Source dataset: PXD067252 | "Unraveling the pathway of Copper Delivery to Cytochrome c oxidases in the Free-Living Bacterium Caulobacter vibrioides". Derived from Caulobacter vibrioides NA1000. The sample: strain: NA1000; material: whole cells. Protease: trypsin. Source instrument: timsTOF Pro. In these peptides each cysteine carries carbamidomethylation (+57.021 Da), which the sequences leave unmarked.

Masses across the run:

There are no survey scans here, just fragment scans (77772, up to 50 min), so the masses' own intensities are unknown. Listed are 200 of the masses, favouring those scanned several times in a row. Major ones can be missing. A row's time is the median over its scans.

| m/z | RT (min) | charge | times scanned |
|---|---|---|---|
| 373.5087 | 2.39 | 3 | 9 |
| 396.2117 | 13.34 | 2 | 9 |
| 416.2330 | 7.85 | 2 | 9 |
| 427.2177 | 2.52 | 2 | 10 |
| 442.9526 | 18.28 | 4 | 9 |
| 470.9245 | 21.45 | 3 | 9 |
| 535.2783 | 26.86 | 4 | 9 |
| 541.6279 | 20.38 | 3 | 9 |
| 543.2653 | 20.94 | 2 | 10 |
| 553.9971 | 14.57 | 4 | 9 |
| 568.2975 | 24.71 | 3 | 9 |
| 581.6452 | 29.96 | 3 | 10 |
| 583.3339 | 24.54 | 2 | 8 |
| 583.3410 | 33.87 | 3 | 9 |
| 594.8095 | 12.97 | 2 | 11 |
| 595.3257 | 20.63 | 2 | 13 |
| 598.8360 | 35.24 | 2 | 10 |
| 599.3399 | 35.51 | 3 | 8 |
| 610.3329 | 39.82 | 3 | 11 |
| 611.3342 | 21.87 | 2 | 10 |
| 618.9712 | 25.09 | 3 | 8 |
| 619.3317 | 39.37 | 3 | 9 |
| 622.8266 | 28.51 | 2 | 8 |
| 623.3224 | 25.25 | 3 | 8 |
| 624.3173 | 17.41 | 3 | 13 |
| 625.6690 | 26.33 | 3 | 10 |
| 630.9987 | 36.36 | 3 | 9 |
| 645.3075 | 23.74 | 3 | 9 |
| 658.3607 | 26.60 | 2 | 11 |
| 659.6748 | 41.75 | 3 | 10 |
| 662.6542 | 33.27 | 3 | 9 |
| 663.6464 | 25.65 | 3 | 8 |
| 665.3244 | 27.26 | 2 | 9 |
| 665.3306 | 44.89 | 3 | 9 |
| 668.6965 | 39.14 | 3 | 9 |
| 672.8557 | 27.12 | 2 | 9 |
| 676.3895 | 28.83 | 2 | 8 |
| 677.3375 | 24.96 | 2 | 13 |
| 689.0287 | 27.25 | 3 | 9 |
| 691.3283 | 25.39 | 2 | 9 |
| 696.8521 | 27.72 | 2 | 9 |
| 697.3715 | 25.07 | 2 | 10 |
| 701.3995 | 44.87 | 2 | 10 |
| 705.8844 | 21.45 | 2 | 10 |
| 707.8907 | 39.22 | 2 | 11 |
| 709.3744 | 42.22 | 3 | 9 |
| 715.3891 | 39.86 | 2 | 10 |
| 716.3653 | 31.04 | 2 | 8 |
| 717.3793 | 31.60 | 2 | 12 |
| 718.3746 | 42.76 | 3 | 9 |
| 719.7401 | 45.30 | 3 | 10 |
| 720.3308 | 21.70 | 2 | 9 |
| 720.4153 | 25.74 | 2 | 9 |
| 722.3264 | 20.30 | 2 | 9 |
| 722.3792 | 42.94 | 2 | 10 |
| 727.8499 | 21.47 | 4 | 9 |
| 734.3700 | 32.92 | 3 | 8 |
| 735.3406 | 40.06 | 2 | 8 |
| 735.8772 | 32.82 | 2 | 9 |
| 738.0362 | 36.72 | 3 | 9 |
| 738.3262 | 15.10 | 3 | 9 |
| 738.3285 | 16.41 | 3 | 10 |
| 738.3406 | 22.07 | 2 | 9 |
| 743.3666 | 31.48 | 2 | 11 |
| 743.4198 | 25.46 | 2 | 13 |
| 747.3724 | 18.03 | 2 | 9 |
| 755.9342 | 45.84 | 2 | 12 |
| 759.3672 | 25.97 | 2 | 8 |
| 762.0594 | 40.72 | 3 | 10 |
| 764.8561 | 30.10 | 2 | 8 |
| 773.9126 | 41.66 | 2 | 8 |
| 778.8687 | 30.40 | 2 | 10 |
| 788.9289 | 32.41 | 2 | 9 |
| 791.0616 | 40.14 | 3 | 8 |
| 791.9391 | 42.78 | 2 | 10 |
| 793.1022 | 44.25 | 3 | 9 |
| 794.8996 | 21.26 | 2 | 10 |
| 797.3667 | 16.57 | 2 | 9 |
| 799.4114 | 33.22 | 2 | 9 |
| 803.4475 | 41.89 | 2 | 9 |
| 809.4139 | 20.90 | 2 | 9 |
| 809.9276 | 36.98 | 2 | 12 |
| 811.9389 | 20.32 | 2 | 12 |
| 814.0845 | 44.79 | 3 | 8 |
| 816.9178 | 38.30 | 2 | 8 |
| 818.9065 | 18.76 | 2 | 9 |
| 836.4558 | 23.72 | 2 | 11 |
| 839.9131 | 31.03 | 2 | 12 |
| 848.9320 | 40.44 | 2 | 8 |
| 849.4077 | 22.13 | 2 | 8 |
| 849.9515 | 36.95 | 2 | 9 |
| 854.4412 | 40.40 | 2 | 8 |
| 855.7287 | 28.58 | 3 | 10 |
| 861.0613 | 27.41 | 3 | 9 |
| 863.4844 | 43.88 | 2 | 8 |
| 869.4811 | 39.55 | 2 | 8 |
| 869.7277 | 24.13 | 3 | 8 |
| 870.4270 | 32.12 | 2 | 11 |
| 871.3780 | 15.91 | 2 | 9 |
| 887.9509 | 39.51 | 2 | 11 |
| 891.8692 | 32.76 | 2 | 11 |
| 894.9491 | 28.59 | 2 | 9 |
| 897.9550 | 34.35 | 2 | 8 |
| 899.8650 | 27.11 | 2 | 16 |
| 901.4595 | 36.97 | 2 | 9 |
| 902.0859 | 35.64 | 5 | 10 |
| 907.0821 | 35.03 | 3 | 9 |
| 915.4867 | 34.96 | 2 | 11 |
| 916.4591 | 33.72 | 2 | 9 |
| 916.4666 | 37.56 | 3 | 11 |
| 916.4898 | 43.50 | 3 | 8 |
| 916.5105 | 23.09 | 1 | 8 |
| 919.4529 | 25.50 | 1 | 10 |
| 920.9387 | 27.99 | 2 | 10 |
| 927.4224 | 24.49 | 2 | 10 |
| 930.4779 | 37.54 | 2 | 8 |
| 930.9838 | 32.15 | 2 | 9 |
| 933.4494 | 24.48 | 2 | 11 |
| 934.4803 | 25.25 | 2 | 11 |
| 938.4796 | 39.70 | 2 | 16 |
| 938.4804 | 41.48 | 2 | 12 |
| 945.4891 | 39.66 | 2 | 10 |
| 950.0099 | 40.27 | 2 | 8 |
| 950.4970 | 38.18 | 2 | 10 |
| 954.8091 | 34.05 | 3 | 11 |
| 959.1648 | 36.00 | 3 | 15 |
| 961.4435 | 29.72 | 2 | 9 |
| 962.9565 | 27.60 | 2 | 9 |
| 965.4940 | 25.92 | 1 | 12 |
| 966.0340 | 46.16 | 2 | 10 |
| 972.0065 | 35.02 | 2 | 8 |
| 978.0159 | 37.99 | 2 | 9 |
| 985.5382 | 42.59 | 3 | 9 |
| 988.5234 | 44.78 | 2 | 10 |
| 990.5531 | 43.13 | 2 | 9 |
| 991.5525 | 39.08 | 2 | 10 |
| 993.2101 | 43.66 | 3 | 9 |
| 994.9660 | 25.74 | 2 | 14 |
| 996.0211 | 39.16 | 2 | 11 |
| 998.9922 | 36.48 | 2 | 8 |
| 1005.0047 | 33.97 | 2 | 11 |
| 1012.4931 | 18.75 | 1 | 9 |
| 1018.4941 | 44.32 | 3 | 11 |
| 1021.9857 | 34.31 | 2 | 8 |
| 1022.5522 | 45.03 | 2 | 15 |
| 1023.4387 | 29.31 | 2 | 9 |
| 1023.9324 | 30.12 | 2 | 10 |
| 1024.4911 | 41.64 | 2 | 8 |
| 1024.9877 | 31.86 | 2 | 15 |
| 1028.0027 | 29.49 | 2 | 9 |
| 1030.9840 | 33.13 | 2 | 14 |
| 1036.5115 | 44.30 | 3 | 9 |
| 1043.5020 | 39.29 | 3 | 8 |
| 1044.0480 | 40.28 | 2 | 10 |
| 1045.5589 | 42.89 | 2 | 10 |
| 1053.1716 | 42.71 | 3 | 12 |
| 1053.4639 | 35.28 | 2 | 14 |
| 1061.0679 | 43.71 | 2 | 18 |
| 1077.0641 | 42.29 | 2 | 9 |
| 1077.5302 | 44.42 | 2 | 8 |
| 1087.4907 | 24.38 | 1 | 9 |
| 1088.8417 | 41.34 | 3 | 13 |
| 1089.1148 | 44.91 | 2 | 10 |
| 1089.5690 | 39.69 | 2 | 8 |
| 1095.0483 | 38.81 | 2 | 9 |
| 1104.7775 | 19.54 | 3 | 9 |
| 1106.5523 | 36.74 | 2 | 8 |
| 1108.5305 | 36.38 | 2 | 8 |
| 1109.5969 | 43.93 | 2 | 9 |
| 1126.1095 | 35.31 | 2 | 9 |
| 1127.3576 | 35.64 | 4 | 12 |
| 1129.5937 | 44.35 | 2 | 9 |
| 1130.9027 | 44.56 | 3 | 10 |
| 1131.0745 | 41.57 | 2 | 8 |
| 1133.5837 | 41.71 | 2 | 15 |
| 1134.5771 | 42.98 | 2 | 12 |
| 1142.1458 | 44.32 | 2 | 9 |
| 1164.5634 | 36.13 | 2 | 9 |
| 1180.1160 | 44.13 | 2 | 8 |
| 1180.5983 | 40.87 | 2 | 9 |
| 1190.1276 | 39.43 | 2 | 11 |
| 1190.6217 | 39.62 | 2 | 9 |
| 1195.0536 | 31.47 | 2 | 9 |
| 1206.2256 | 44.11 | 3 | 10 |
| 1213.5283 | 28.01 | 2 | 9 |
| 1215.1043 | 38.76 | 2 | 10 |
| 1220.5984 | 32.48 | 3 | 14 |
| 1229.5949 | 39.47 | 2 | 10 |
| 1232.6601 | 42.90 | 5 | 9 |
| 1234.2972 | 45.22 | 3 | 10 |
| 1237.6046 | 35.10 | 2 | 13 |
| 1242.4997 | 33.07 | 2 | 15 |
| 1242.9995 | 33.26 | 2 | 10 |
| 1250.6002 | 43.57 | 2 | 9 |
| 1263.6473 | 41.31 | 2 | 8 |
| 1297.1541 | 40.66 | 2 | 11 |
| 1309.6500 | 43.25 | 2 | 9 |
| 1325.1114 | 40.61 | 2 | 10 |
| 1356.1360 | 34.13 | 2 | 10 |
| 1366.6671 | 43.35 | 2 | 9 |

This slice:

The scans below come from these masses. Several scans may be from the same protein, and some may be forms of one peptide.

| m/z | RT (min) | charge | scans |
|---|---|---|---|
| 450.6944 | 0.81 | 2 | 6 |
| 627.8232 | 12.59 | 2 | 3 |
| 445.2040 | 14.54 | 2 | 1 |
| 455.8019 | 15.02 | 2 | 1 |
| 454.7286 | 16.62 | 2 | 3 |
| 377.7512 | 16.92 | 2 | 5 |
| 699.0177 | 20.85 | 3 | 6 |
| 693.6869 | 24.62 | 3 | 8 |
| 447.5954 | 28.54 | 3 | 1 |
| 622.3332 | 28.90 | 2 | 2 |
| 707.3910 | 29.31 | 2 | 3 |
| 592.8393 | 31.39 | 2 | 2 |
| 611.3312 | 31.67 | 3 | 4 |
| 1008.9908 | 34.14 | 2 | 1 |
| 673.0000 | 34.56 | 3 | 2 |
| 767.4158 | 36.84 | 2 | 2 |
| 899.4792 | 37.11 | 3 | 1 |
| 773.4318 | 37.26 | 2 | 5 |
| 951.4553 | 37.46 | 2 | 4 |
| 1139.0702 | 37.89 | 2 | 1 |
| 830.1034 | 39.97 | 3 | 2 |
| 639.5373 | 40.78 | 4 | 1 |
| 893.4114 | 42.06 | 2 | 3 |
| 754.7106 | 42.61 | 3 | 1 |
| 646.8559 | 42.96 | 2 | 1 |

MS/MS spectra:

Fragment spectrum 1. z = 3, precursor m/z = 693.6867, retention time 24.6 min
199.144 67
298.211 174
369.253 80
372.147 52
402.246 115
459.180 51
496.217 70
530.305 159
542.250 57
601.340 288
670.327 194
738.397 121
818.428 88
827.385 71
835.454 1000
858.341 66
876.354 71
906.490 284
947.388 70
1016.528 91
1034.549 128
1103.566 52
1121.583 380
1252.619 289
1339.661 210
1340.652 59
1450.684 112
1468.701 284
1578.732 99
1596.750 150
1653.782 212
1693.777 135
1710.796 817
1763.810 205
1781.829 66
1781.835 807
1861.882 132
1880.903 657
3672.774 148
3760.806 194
Fragment ions:
199.144: b2+
298.211: b3+
369.253: b4+
402.246: y3+
530.305: y4+
601.340: y5+
670.327: y12++
738.397: y6+
818.428: y7-NH3+
827.385: y15++
835.454: y7+
906.490: y8+
1034.549: y9+
1103.566: y10-H2O+
1121.583: y10+
1252.619: y11+
1339.661: y12+
1450.684: y13-H2O+
1468.701: y13+
1578.732: y14-H2O+
1596.750: y14+
1653.782: y15+
1693.777: y16-NH3+
1710.796: y16+
1763.810: y17-H2O+
1781.835: y17+
1880.903: y18+
Rank 1: VVVAGGQESMSQAPHAQNLR - confident, 99%

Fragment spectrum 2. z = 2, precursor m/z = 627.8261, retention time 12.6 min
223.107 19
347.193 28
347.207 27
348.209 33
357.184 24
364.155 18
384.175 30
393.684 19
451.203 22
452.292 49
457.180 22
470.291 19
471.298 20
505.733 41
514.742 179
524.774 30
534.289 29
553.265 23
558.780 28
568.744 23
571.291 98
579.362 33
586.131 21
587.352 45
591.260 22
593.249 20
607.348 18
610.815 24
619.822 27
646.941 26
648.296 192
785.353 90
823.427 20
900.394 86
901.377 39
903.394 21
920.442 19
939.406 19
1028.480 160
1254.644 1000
Fragment ions:
347.207: y3+
384.175: y7-H2O++
452.292: b4-H2O+
470.291: b4+
505.733: y9-H2O++
514.742: y9++
571.291: y10++
579.362: a5+
607.348: b5+
648.296: y6+
785.353: y7+
900.394: y8+
1028.480: y9+
1254.644: prec+
Rank 1: LLKDHGEDATR - confident, 99%

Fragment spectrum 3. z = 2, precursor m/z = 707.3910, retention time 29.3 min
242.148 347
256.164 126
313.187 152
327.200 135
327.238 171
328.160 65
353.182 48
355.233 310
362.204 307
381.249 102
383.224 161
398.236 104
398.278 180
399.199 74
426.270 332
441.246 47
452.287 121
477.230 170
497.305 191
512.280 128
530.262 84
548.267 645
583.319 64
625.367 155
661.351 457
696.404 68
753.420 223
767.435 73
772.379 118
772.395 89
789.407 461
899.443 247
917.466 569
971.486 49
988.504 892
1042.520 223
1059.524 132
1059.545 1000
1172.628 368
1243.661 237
Fragment ions:
242.148: b3+
256.164: internal ALA
313.187: internal QIA
327.200: internal ALAA
327.238: a4+
328.160: internal AQQ
355.233: b4+
362.204: y4+
398.278: a5+
399.199: internal AAQQ
426.270: b5+
441.246: internal AQQI
477.230: y5+
497.305: b6+
530.262: y6-H2O+
548.267: y6+
625.367: b7+
661.351: y7+
753.420: b8+
772.379: y8-NH3+
789.407: y8+
917.466: y9+
971.486: y10-NH3+
988.504: y10+
1042.520: y11-NH3+
1059.545: y11+
1172.628: y12+
1243.661: y13+
Rank 1: AVALAAQQIADGSAK - confident, 99%

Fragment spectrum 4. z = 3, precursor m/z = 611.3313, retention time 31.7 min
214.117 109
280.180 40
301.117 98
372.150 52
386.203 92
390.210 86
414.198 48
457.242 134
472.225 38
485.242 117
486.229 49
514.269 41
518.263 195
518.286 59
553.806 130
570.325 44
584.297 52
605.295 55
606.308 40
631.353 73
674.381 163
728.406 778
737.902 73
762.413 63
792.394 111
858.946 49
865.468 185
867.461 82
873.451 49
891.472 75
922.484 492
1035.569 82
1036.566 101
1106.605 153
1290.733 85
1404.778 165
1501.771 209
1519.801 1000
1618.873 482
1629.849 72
Fragment ions:
214.117: b2+
301.117: internal N[Deamidated]GGA
390.210: y4+
457.242: a5+
485.242: b5+
518.263: y6+
518.286: y11++
553.806: y12++
631.353: y7+
674.381: y15++
728.406: y8+
865.468: y9+
922.484: y10+
1035.569: y11+
1036.566: y11+ isotope
1106.605: y12+
1290.733: y14+
1404.778: y16+
1501.771: y17-H2O+
1519.801: y17+
1618.873: y18+
Rank 1: VNVN[Deamidated]GGAIAIGHPIGASGAR - fairly confident, 90%

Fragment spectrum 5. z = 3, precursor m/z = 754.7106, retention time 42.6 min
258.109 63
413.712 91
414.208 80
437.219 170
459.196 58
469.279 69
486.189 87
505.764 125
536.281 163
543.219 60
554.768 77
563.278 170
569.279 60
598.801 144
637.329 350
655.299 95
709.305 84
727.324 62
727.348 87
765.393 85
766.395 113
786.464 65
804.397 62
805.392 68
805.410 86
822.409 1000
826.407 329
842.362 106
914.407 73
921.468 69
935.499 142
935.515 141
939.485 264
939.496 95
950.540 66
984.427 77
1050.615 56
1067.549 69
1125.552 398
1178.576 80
Fragment ions:
258.109: internal ADA
437.219: y3+
469.279: b6+
536.281: y4+
569.279: y10++
637.329: y5+
765.393: y6+
804.397: y7-H2O+
805.392: y7-NH3+
822.409: y7+
826.407: b9+
921.468: b10-H2O+
935.499: y8+
939.485: b10+
1125.552: b12+
1178.576: b13-H2O+
Rank 1: VIAGGAN[Deamidated]NQLADAMIGQTVFDR - doubtful, 35%; VIAGGANN[Deamidated]QLADAMIGQTVFDR - doubtful, 30%; VIAGGANNQ[Deamidated]LADAMIGQTVFDR - doubtful, 25%
These differ only in where the modification sits.

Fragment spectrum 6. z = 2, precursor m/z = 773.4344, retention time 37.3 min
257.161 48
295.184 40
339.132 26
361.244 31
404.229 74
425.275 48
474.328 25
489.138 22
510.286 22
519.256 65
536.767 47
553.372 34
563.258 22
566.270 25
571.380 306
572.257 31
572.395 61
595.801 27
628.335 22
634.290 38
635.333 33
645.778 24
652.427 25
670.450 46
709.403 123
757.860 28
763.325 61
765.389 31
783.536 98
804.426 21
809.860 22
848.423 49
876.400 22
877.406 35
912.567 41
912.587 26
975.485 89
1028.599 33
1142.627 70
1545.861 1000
Fragment ions:
257.161: b3+
361.244: y3+
404.229: b4+
425.275: internal PITI
474.328: y4+
519.256: b5+
536.767: b10++
553.372: y5-H2O+
571.380: y5+
634.290: b6+
670.450: y6+
709.403: y12++
763.325: b7+
783.536: y7+
876.400: b8+
912.567: y8+
975.485: b9+
1142.627: y10+
1545.861: prec+
Rank 1: AGKFDDEIVPITIK - confident, 99%

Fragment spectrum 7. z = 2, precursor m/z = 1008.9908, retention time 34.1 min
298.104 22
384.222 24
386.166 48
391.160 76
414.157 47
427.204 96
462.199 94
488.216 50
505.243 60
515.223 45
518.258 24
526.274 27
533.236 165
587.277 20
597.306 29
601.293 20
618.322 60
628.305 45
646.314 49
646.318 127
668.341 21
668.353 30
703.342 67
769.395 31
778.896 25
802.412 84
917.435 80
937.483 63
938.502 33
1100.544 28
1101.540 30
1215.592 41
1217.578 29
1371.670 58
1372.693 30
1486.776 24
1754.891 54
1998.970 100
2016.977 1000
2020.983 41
Fragment ions:
384.222: internal QAAL
386.166: internal DQAA
391.160: b3+
427.204: y3+
462.199: b4+
505.243: a5+
515.223: b5-H2O+
526.274: y4+
533.236: b5+
597.306: y5+
618.322: a6+
628.305: b6-H2O+
646.318: b6+
668.353: y6+
703.342: b7+
769.395: y7+
802.412: b8+
917.435: b9+
937.483: y9+
1100.544: y10+
1101.540: y10+ isotope
1215.592: y11+
1371.670: y13+
1754.891: y17+
2016.977: prec+
Rank 1: FDQAALGVDYPATAAVHDR - confident, 99%

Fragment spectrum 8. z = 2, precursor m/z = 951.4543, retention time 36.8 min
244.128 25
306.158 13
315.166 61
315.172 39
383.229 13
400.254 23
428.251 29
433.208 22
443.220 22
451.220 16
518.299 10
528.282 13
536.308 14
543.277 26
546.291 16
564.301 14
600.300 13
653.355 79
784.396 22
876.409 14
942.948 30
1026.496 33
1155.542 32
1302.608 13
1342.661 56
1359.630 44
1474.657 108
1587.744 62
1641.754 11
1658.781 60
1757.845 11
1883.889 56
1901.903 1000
Fragment ions: none
Rank 1: no peptide assigned
A peptide near this m/z would explain some peaks: SGVAINGFEGGQMPLHMR (2+, m/z 950.96): b3+ 244.128, y2+ 306.158, b4+ 315.166, b5+ 428.251, y3+ 443.220, y5+ 653.355, y6+ 784.396, y9+ 1026.496, y10+ 1155.542, y11+ 1302.608, y12+ 1359.630

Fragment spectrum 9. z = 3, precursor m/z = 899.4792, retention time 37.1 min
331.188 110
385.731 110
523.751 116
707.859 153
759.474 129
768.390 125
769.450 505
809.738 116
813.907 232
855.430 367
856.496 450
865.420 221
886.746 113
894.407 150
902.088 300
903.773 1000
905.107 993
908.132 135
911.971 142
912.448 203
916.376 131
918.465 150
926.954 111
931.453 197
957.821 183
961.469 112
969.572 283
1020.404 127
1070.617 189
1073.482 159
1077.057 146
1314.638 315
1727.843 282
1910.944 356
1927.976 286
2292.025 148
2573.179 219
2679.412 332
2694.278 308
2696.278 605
Fragment ions:
769.450: y8+
813.907: b15++
855.430: b16-H2O++
856.496: y9+
911.971: b17-H2O++
912.448: b17-NH3++
931.453: b8+
969.572: y10+
1070.617: y11+
1314.638: b12+
1727.843: b16+
1910.944: b18-NH3+
1927.976: b18+
Rank 1: TRDQSETINTPAVNVTLSPAAQAALK - tentative, 60%

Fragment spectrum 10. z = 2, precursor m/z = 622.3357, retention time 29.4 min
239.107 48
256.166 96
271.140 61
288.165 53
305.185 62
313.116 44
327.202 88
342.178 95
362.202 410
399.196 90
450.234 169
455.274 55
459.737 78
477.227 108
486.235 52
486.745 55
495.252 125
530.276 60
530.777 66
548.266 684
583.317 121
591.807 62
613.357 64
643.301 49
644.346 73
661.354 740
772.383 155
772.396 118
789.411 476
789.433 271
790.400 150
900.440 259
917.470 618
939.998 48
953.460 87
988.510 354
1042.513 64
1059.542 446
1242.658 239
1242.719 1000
Against scan 3, the neutral mass is about 170.11 Da lighter. Shared peaks include that scan's y4+, y5+, y6+, y7+, y8+, y9+, y10+ and y11+. Moved by the same mass: that scan's b5+ to 256.166 (b3+ here), b6+ to 327.202 (b4+ here), b8+ to 583.317 (b6+ here).
Fragment ions:
256.166: b3+
271.140: internal AAQ
305.185: y3+
327.202: b4+
362.202: y4+
399.196: internal AAQQ
450.234: y9-H2O++
477.227: y5+
486.235: y10-NH3++
530.276: y11++
530.777: y11++ isotope
548.266: y6+
583.317: b6+
661.354: y7+
772.383: y8-NH3+
789.411: y8+
900.440: y9-NH3+
917.470: y9+
988.510: y10+
1042.513: y11-NH3+
1059.542: y11+
Rank 1: ALAAQQIADGSAK - confident, 99%

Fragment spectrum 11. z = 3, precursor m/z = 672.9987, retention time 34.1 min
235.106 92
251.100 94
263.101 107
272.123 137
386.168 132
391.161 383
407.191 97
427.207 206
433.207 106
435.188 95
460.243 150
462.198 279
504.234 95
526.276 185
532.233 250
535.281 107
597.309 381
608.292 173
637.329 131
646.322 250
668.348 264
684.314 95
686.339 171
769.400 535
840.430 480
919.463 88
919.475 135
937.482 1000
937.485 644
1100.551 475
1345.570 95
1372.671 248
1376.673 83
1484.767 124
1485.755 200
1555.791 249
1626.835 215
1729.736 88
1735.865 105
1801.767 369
The same neutral mass as scan 7, at another charge and at about the same time. Recurring here: scan 7's b6+, y3+, y4+, y5+, y6+, y7+, y9+ and y10+.
Fragment ions:
235.106: a2+
263.101: b2+
272.123: internal GVD
386.168: internal DQAA
391.161: b3+
427.207: y3+
433.207: internal YPAT
435.188: internal GVDY
460.243: y9-H2O++
462.198: b4+
526.276: y4+
597.309: y5+
608.292: y11++
646.322: b6+
668.348: y6+
686.339: y13++
769.400: y7+
840.430: y8+
919.475: y9-H2O+
937.485: y9+
1100.551: y10+
1484.767: y14+
1555.791: y15+
1626.835: y16+
Rank 1: FDQAALGVDYPATAAVHDR - confident, 99%

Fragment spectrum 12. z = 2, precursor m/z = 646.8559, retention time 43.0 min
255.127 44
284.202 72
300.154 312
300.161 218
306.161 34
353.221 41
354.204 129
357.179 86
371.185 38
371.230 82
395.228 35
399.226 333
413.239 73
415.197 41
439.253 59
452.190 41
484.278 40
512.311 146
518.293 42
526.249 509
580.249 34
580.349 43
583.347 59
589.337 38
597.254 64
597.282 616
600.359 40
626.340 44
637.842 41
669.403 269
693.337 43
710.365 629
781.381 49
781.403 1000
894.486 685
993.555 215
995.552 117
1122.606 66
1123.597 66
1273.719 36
Fragment ions:
300.154: b3+
306.161: y2+
371.230: a4+
399.226: b4+
413.239: internal EVIA
452.190: y3-NH3+
512.311: b5+
526.249: y4+
580.249: y5-NH3+
583.347: b6+
597.282: y5+
637.842: prec-H2O++
693.337: y6-NH3+
710.365: y6+
781.403: y7+
894.486: y8+
993.555: y9+
1122.606: y10+
Rank 1: GIEVIALAGYMR - confident, 99%

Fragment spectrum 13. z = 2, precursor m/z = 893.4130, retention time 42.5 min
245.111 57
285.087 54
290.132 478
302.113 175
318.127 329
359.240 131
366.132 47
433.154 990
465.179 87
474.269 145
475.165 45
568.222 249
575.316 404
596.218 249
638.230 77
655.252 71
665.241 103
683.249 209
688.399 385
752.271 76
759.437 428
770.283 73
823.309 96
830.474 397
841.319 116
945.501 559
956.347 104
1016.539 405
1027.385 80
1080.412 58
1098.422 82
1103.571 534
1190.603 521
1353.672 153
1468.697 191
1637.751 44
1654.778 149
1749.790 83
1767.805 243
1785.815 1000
Fragment ions:
290.132: a2+
302.113: internal WD
318.127: b2+
359.240: y3+
366.132: internal DYS
433.154: b3+
465.179: internal WDY
474.269: y4+
568.222: a4+
575.316: y5+
596.218: b4+
655.252: a5+
665.241: b5-H2O+
683.249: b5+
688.399: y6+
752.271: b6-H2O+
759.437: y7+
770.283: b6+
823.309: b7-H2O+
830.474: y8+
841.319: b7+
945.501: y9+
956.347: b8+
1016.539: y10+
1027.385: b9+
1080.412: b10-H2O+
1098.422: b10+
1103.571: y11+
1190.603: y12+
1353.672: y13+
1468.697: y14+
1637.751: y15-NH3+
1654.778: y15+
1785.815: prec+
Rank 1: MWDYSSADAALTDALR - confident, 99%

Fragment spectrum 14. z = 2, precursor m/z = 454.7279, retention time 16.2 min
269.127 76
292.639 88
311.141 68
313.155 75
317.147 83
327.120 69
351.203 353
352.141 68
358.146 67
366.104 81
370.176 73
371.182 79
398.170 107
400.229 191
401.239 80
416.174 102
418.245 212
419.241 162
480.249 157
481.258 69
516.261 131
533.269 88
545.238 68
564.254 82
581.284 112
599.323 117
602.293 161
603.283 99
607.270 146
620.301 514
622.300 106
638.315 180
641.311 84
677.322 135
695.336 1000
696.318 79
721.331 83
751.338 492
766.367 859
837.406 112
Fragment ions:
351.203: y3+
480.249: y4+
581.284: y5+
620.301: y6-H2O+
638.315: y6+
677.322: y7-H2O+
695.336: y7+
766.367: y8+
837.406: y9+
Rank 1: AAAGGTEFGK - confident, 99%

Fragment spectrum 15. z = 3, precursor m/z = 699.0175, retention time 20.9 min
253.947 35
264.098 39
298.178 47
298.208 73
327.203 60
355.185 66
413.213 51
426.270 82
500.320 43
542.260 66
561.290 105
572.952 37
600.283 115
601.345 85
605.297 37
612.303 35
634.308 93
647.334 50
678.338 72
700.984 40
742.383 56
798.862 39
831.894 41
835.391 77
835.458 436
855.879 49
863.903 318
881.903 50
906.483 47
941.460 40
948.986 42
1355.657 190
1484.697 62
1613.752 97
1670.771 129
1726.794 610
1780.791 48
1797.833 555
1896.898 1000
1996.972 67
Relative to scan 1, this peptide measures about 15.99 Da heavier. Shared peaks include that scan's b3+, y5+, y7+ and y8+. Moved by the same mass, divided by the ion's charge: that scan's y12+ to 1355.657, y12++ to 678.338, y13+ to 1484.697, y15++ to 835.391, y16+ to 1726.794.
Fragment ions:
298.208: b3+
327.203: internal VVAG
426.270: b5+
561.290: y10++
601.345: y5+
678.338: y12++
835.391: y15++
835.458: y7+
863.903: y16++
906.483: y8+
1355.657: y12+
1484.697: y13+
1726.794: y16+
1780.791: y17-NH3+
1797.833: y17+
1896.898: y18+
Rank 1: VVVAGGQESM[Oxidation]SQAPHAQNLR - confident, 99%

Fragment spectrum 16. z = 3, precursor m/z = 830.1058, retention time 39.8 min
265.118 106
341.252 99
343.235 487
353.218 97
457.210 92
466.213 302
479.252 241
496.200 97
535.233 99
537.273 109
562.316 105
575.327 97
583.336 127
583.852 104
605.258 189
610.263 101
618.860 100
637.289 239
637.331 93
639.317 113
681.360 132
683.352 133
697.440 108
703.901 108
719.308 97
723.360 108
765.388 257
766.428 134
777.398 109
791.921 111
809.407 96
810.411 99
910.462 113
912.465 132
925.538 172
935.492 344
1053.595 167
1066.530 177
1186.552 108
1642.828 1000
Fragment ions:
583.336: b12++
618.860: b13++
637.331: y5+
765.388: y6+
777.398: b16++
935.492: y8+
1066.530: y9+
Rank 1: VKVIAGGANNQLADAMIGQTVFDR - fairly confident, 90%

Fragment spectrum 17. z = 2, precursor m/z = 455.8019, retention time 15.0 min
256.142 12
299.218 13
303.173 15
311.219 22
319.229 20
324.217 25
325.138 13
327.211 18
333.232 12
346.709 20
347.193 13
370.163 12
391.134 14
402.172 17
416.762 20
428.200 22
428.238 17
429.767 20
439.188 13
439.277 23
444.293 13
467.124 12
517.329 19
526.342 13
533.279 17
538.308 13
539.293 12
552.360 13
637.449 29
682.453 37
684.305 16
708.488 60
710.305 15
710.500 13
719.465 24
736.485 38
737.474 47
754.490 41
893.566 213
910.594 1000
Fragment ions:
299.218: a3+
324.217: b6-H2O++
327.211: b3+
333.232: b6++
552.360: b5+
708.488: a7+
719.465: b7-NH3+
736.485: b7+
737.474: y7-NH3+
754.490: y7+
910.594: prec+
Rank 1: RGLKPLAR - fairly confident, 90%

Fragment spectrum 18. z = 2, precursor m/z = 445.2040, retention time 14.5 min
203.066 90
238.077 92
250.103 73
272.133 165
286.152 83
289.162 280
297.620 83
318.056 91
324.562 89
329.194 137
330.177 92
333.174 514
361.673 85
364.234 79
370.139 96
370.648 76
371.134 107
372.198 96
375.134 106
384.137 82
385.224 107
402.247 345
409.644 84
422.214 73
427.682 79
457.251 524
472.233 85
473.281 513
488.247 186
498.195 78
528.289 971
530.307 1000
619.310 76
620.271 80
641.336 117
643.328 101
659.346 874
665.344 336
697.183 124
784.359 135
Fragment ions:
203.066: a2+
272.133: y2-NH3+
289.162: y2+
330.177: y6++
385.224: y3-NH3+
402.247: y3+
473.281: y4+
530.307: y5+
641.336: y6-H2O+
659.346: y6+
Rank 1: DDEGALNR - confident, 99%

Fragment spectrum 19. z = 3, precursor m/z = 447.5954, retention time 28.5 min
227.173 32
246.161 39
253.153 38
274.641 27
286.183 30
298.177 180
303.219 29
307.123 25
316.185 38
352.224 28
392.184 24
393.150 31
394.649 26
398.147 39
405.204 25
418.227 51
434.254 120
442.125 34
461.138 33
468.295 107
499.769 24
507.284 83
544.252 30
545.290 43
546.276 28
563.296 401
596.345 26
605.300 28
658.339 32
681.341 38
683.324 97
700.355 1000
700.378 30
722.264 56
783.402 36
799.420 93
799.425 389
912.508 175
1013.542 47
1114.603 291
Fragment ions:
227.173: b2+
286.183: y2-NH3+
298.177: internal LTT-H2O
316.185: internal LTT
398.147: internal HEM
434.254: y3+
507.284: y8++
545.290: y4-H2O+
546.276: y4-NH3+
563.296: y4+
683.324: y5-NH3+
700.355: y5+
799.425: y6+
912.508: y7+
1114.603: y9+
Rank 1: ILTTLVHEMKR - confident, 99%

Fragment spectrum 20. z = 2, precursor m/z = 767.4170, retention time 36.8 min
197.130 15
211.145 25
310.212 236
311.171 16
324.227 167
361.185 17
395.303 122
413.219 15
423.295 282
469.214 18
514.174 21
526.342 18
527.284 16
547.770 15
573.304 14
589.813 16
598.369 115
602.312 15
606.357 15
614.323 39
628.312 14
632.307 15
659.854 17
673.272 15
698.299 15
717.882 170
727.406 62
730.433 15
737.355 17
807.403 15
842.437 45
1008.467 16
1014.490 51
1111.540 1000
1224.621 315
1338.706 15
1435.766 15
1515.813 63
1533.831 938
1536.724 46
Fragment ions:
197.130: b2+
211.145: internal PI
310.212: b3+
324.227: internal PIL
395.303: a4+
423.295: b4+
547.770: y11-NH3++
598.369: y6+
717.882: y14++
727.406: y7+
842.437: y8+
1014.490: y10+
1111.540: y11+
1224.621: y12+
1533.831: prec+
Rank 1: VPILPGDDEPALAAR - confident, 99%

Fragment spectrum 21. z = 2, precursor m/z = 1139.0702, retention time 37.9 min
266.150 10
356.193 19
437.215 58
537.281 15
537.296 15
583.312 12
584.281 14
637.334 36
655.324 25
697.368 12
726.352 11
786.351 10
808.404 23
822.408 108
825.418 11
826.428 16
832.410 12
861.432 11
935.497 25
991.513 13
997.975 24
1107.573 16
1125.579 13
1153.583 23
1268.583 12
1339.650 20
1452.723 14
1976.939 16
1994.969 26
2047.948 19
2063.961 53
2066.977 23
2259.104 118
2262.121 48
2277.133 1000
Fragment ions:
356.193: internal NQL
437.215: y3+
583.312: b7+
637.334: y5+
697.368: b8+
808.404: b9-NH3+
822.408: y7+
825.418: b9+
935.497: y8+
991.513: b11-H2O+
1153.583: y10+
1268.583: y11+
1339.650: y12+
1452.723: y13+
1976.939: y19-NH3+
2047.948: y20-NH3+
2277.133: prec+
Rank 1: VIAGGANNQLADAM[Oxidation]IGQTVFDR - fairly confident, 90%

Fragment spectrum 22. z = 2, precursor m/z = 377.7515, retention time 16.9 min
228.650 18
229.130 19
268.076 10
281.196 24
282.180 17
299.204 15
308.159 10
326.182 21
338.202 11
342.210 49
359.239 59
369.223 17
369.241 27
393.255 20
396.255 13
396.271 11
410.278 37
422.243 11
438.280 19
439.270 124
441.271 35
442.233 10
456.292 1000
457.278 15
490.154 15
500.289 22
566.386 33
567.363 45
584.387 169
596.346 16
Fragment ions:
228.650: y4++
229.130: y2-NH3+
281.196: b3-H2O+
282.180: b3-NH3+
299.204: b3+
342.210: y3-NH3+
359.239: y3+
369.241: prec-NH3++
396.255: b4+
410.278: internal KPLA
438.280: y4-H2O+
439.270: y4-NH3+
456.292: y4+
567.363: y5-NH3+
584.387: y5+
Rank 1: GLKPLAR - confident, 98%

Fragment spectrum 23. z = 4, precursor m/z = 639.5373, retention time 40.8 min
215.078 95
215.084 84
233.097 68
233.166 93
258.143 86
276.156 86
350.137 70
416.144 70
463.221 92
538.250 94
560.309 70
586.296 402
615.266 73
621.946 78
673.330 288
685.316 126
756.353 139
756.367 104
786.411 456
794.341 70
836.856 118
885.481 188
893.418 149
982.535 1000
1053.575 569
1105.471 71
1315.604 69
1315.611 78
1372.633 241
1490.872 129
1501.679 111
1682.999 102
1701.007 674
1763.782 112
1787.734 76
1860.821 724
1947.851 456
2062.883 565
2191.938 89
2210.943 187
Fragment ions:
215.084: b2-H2O+
233.097: b2+
258.143: y2-H2O+
276.156: y2+
350.137: internal FDS
463.221: internal LFDS
538.250: y4+
685.316: y5+
756.353: y6+
893.418: y7+
1105.471: y19++
1315.604: y11+
1372.633: y12+
1501.679: y13+
1763.782: y15+
1860.821: y16+
1947.851: y17+
2062.883: y18+
2191.938: y19-H2O+
Rank 1: MTLFDSPDFEGHEGVHAFFDEK - confident, 99%

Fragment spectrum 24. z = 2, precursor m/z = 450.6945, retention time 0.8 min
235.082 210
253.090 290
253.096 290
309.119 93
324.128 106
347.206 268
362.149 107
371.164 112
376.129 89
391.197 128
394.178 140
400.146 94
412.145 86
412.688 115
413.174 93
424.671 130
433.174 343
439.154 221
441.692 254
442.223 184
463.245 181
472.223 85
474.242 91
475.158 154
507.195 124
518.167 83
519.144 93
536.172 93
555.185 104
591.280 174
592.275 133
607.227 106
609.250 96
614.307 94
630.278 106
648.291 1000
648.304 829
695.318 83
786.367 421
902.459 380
Fragment ions:
235.082: b2-H2O+
253.096: b2+
347.206: y3+
439.154: b4+
441.692: prec-H2O++
536.172: b5-H2O+
591.280: y5+
630.278: y6-H2O+
648.291: y6+
Rank 1: DHGEDATR - confident, 99%

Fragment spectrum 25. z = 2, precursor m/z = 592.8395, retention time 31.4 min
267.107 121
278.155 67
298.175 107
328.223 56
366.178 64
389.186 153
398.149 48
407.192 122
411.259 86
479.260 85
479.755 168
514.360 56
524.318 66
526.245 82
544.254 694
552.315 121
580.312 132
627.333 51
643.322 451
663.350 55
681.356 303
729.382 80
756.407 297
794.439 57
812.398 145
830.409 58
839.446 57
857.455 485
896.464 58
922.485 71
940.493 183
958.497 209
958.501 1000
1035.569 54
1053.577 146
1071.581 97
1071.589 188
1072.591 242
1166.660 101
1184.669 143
Relative to scan 19, this peptide measures about 156.10 Da lighter. Moved by the same mass: scan 19's y3+ to 278.155 (y2+ here), y4+ to 407.192 (y3+ here), y5+ to 544.254 (y4+ here), y6+ to 643.322 (y5+ here), y7+ to 756.407 (y6+ here).
Fragment ions:
267.107: internal HE
278.155: y2+
328.223: b3+
366.178: internal VHE
389.186: y3-H2O+
398.149: internal HEM
407.192: y3+
411.259: b4-H2O+
479.260: internal LVHE
479.755: y8++
526.245: y4-H2O+
544.254: y4+
643.322: y5+
756.407: y6+
839.446: y7-H2O+
857.455: y7+
940.493: y8-H2O+
958.501: y8+
1053.577: y9-H2O+
1071.589: y9+
1072.591: y9+ isotope
1184.669: prec+
Rank 1: ILTTLVHEMK - confident, 99%

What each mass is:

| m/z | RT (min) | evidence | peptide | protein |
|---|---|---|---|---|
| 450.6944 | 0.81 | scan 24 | DHGEDATR | Zinc metalloprotease (A0A0H3C6T5) |
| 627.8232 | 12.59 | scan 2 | LLKDHGEDATR | Zinc metalloprotease (A0A0H3C6T5) |
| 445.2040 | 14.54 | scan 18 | DDEGALNR | HTH tetR-type domain-containing protein (A0A0H3C4W5) |
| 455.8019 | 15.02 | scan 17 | RGLKPLAR | Acetyl-CoA acetyltransferase (A0A0H3C5Q0) |
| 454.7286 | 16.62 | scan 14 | AAAGGTEFGK | Zinc metalloprotease (A0A0H3C6T5) |
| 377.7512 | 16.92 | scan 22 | GLKPLAR | Acetyl-CoA acetyltransferase (A0A0H3C5Q0) |
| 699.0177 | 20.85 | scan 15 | VVVAGGQESM[Oxidation]SQAPHAQNLR | Acetyl-CoA acetyltransferase (A0A0H3C5Q0) |
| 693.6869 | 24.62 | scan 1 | VVVAGGQESMSQAPHAQNLR | Acetyl-CoA acetyltransferase (A0A0H3C5Q0) |
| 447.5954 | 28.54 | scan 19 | ILTTLVHEMKR | Acetyl-CoA acetyltransferase (A0A0H3C5Q0) |
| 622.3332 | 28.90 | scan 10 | ALAAQQIADGSAK | Acetyl-CoA acetyltransferase (A0A0H3C5Q0) |
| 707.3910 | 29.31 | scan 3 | AVALAAQQIADGSAK | Acetyl-CoA acetyltransferase (A0A0H3C5Q0) |
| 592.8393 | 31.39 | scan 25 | ILTTLVHEMK | Acetyl-CoA acetyltransferase (A0A0H3C5Q0) |
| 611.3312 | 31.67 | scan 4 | VNVN[Deamidated]GGAIAIGHPIGASGAR | Acetyl-CoA acetyltransferase (A0A0H3C5Q0) |
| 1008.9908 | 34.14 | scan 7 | FDQAALGVDYPATAAVHDR | HTH tetR-type domain-containing protein (A0A0H3C4W5) |
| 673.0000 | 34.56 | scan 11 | FDQAALGVDYPATAAVHDR | HTH tetR-type domain-containing protein (A0A0H3C4W5) |
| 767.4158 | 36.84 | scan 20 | VPILPGDDEPALAAR | purN |
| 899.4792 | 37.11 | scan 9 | TRDQSETINTPAVNVTLSPAAQAALK (uncertain) | Uncharacterized protein (A0A0H3CCY1), if the peptide is right |
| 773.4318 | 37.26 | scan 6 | AGKFDDEIVPITIK | Acetyl-CoA acetyltransferase (A0A0H3C5Q0) |
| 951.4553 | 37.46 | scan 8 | not assigned | - |
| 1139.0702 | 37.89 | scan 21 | VIAGGANNQLADAM[Oxidation]IGQTVFDR | Glutamate dehydrogenase/leucine dehydrogenase (A0A0H3CBC2) |
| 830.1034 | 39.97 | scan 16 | VKVIAGGANNQLADAMIGQTVFDR | Glutamate dehydrogenase/leucine dehydrogenase (A0A0H3CBC2) |
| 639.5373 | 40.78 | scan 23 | MTLFDSPDFEGHEGVHAFFDEK | Glutamate dehydrogenase/leucine dehydrogenase (A0A0H3CBC2) |
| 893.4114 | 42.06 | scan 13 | MWDYSSADAALTDALR | Glutamate dehydrogenase/leucine dehydrogenase (A0A0H3CBC2) |
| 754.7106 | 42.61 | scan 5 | VIAGGAN[Deamidated]NQLADAMIGQTVFDR (site uncertain) | Glutamate dehydrogenase/leucine dehydrogenase (A0A0H3CBC2) |
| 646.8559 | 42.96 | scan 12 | GIEVIALAGYMR | purN |

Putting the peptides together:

- Scans 1, 3, 4, 6, 10, 15, 17, 19, 22 and 25: 9 peptides of Acetyl-CoA acetyltransferase (CCNA_00544, A0A0H3C5Q0). These scans cover residues 94-128, 191-204, 266-273 and 336-366 of its 391 residues.
- Scans 2, 14 and 24: 3 peptides of Zinc metalloprotease (CCNA_00921, A0A0H3C6T5). These scans cover residues 156-176 of its 251 residues.
- Scans 5, 13, 16, 21 and 23: 4 peptides of Glutamate dehydrogenase/leucine dehydrogenase (CCNA_02164, A0A0H3CBC2). These scans cover residues 1-22, 45-60 and 252-275 of its 353 residues.
- Scans 7, 11 and 18: 2 peptides of HTH tetR-type domain-containing protein (CCNA_00529, A0A0H3C4W5). These scans cover residues 59-77 and 148-155 of its 178 residues.
- Scans 12 and 20: 2 peptides of Phosphoribosylglycinamide formyltransferase (purN, A0A0H3C8S7). These scans cover residues 84-95 and 159-173 of its 193 residues.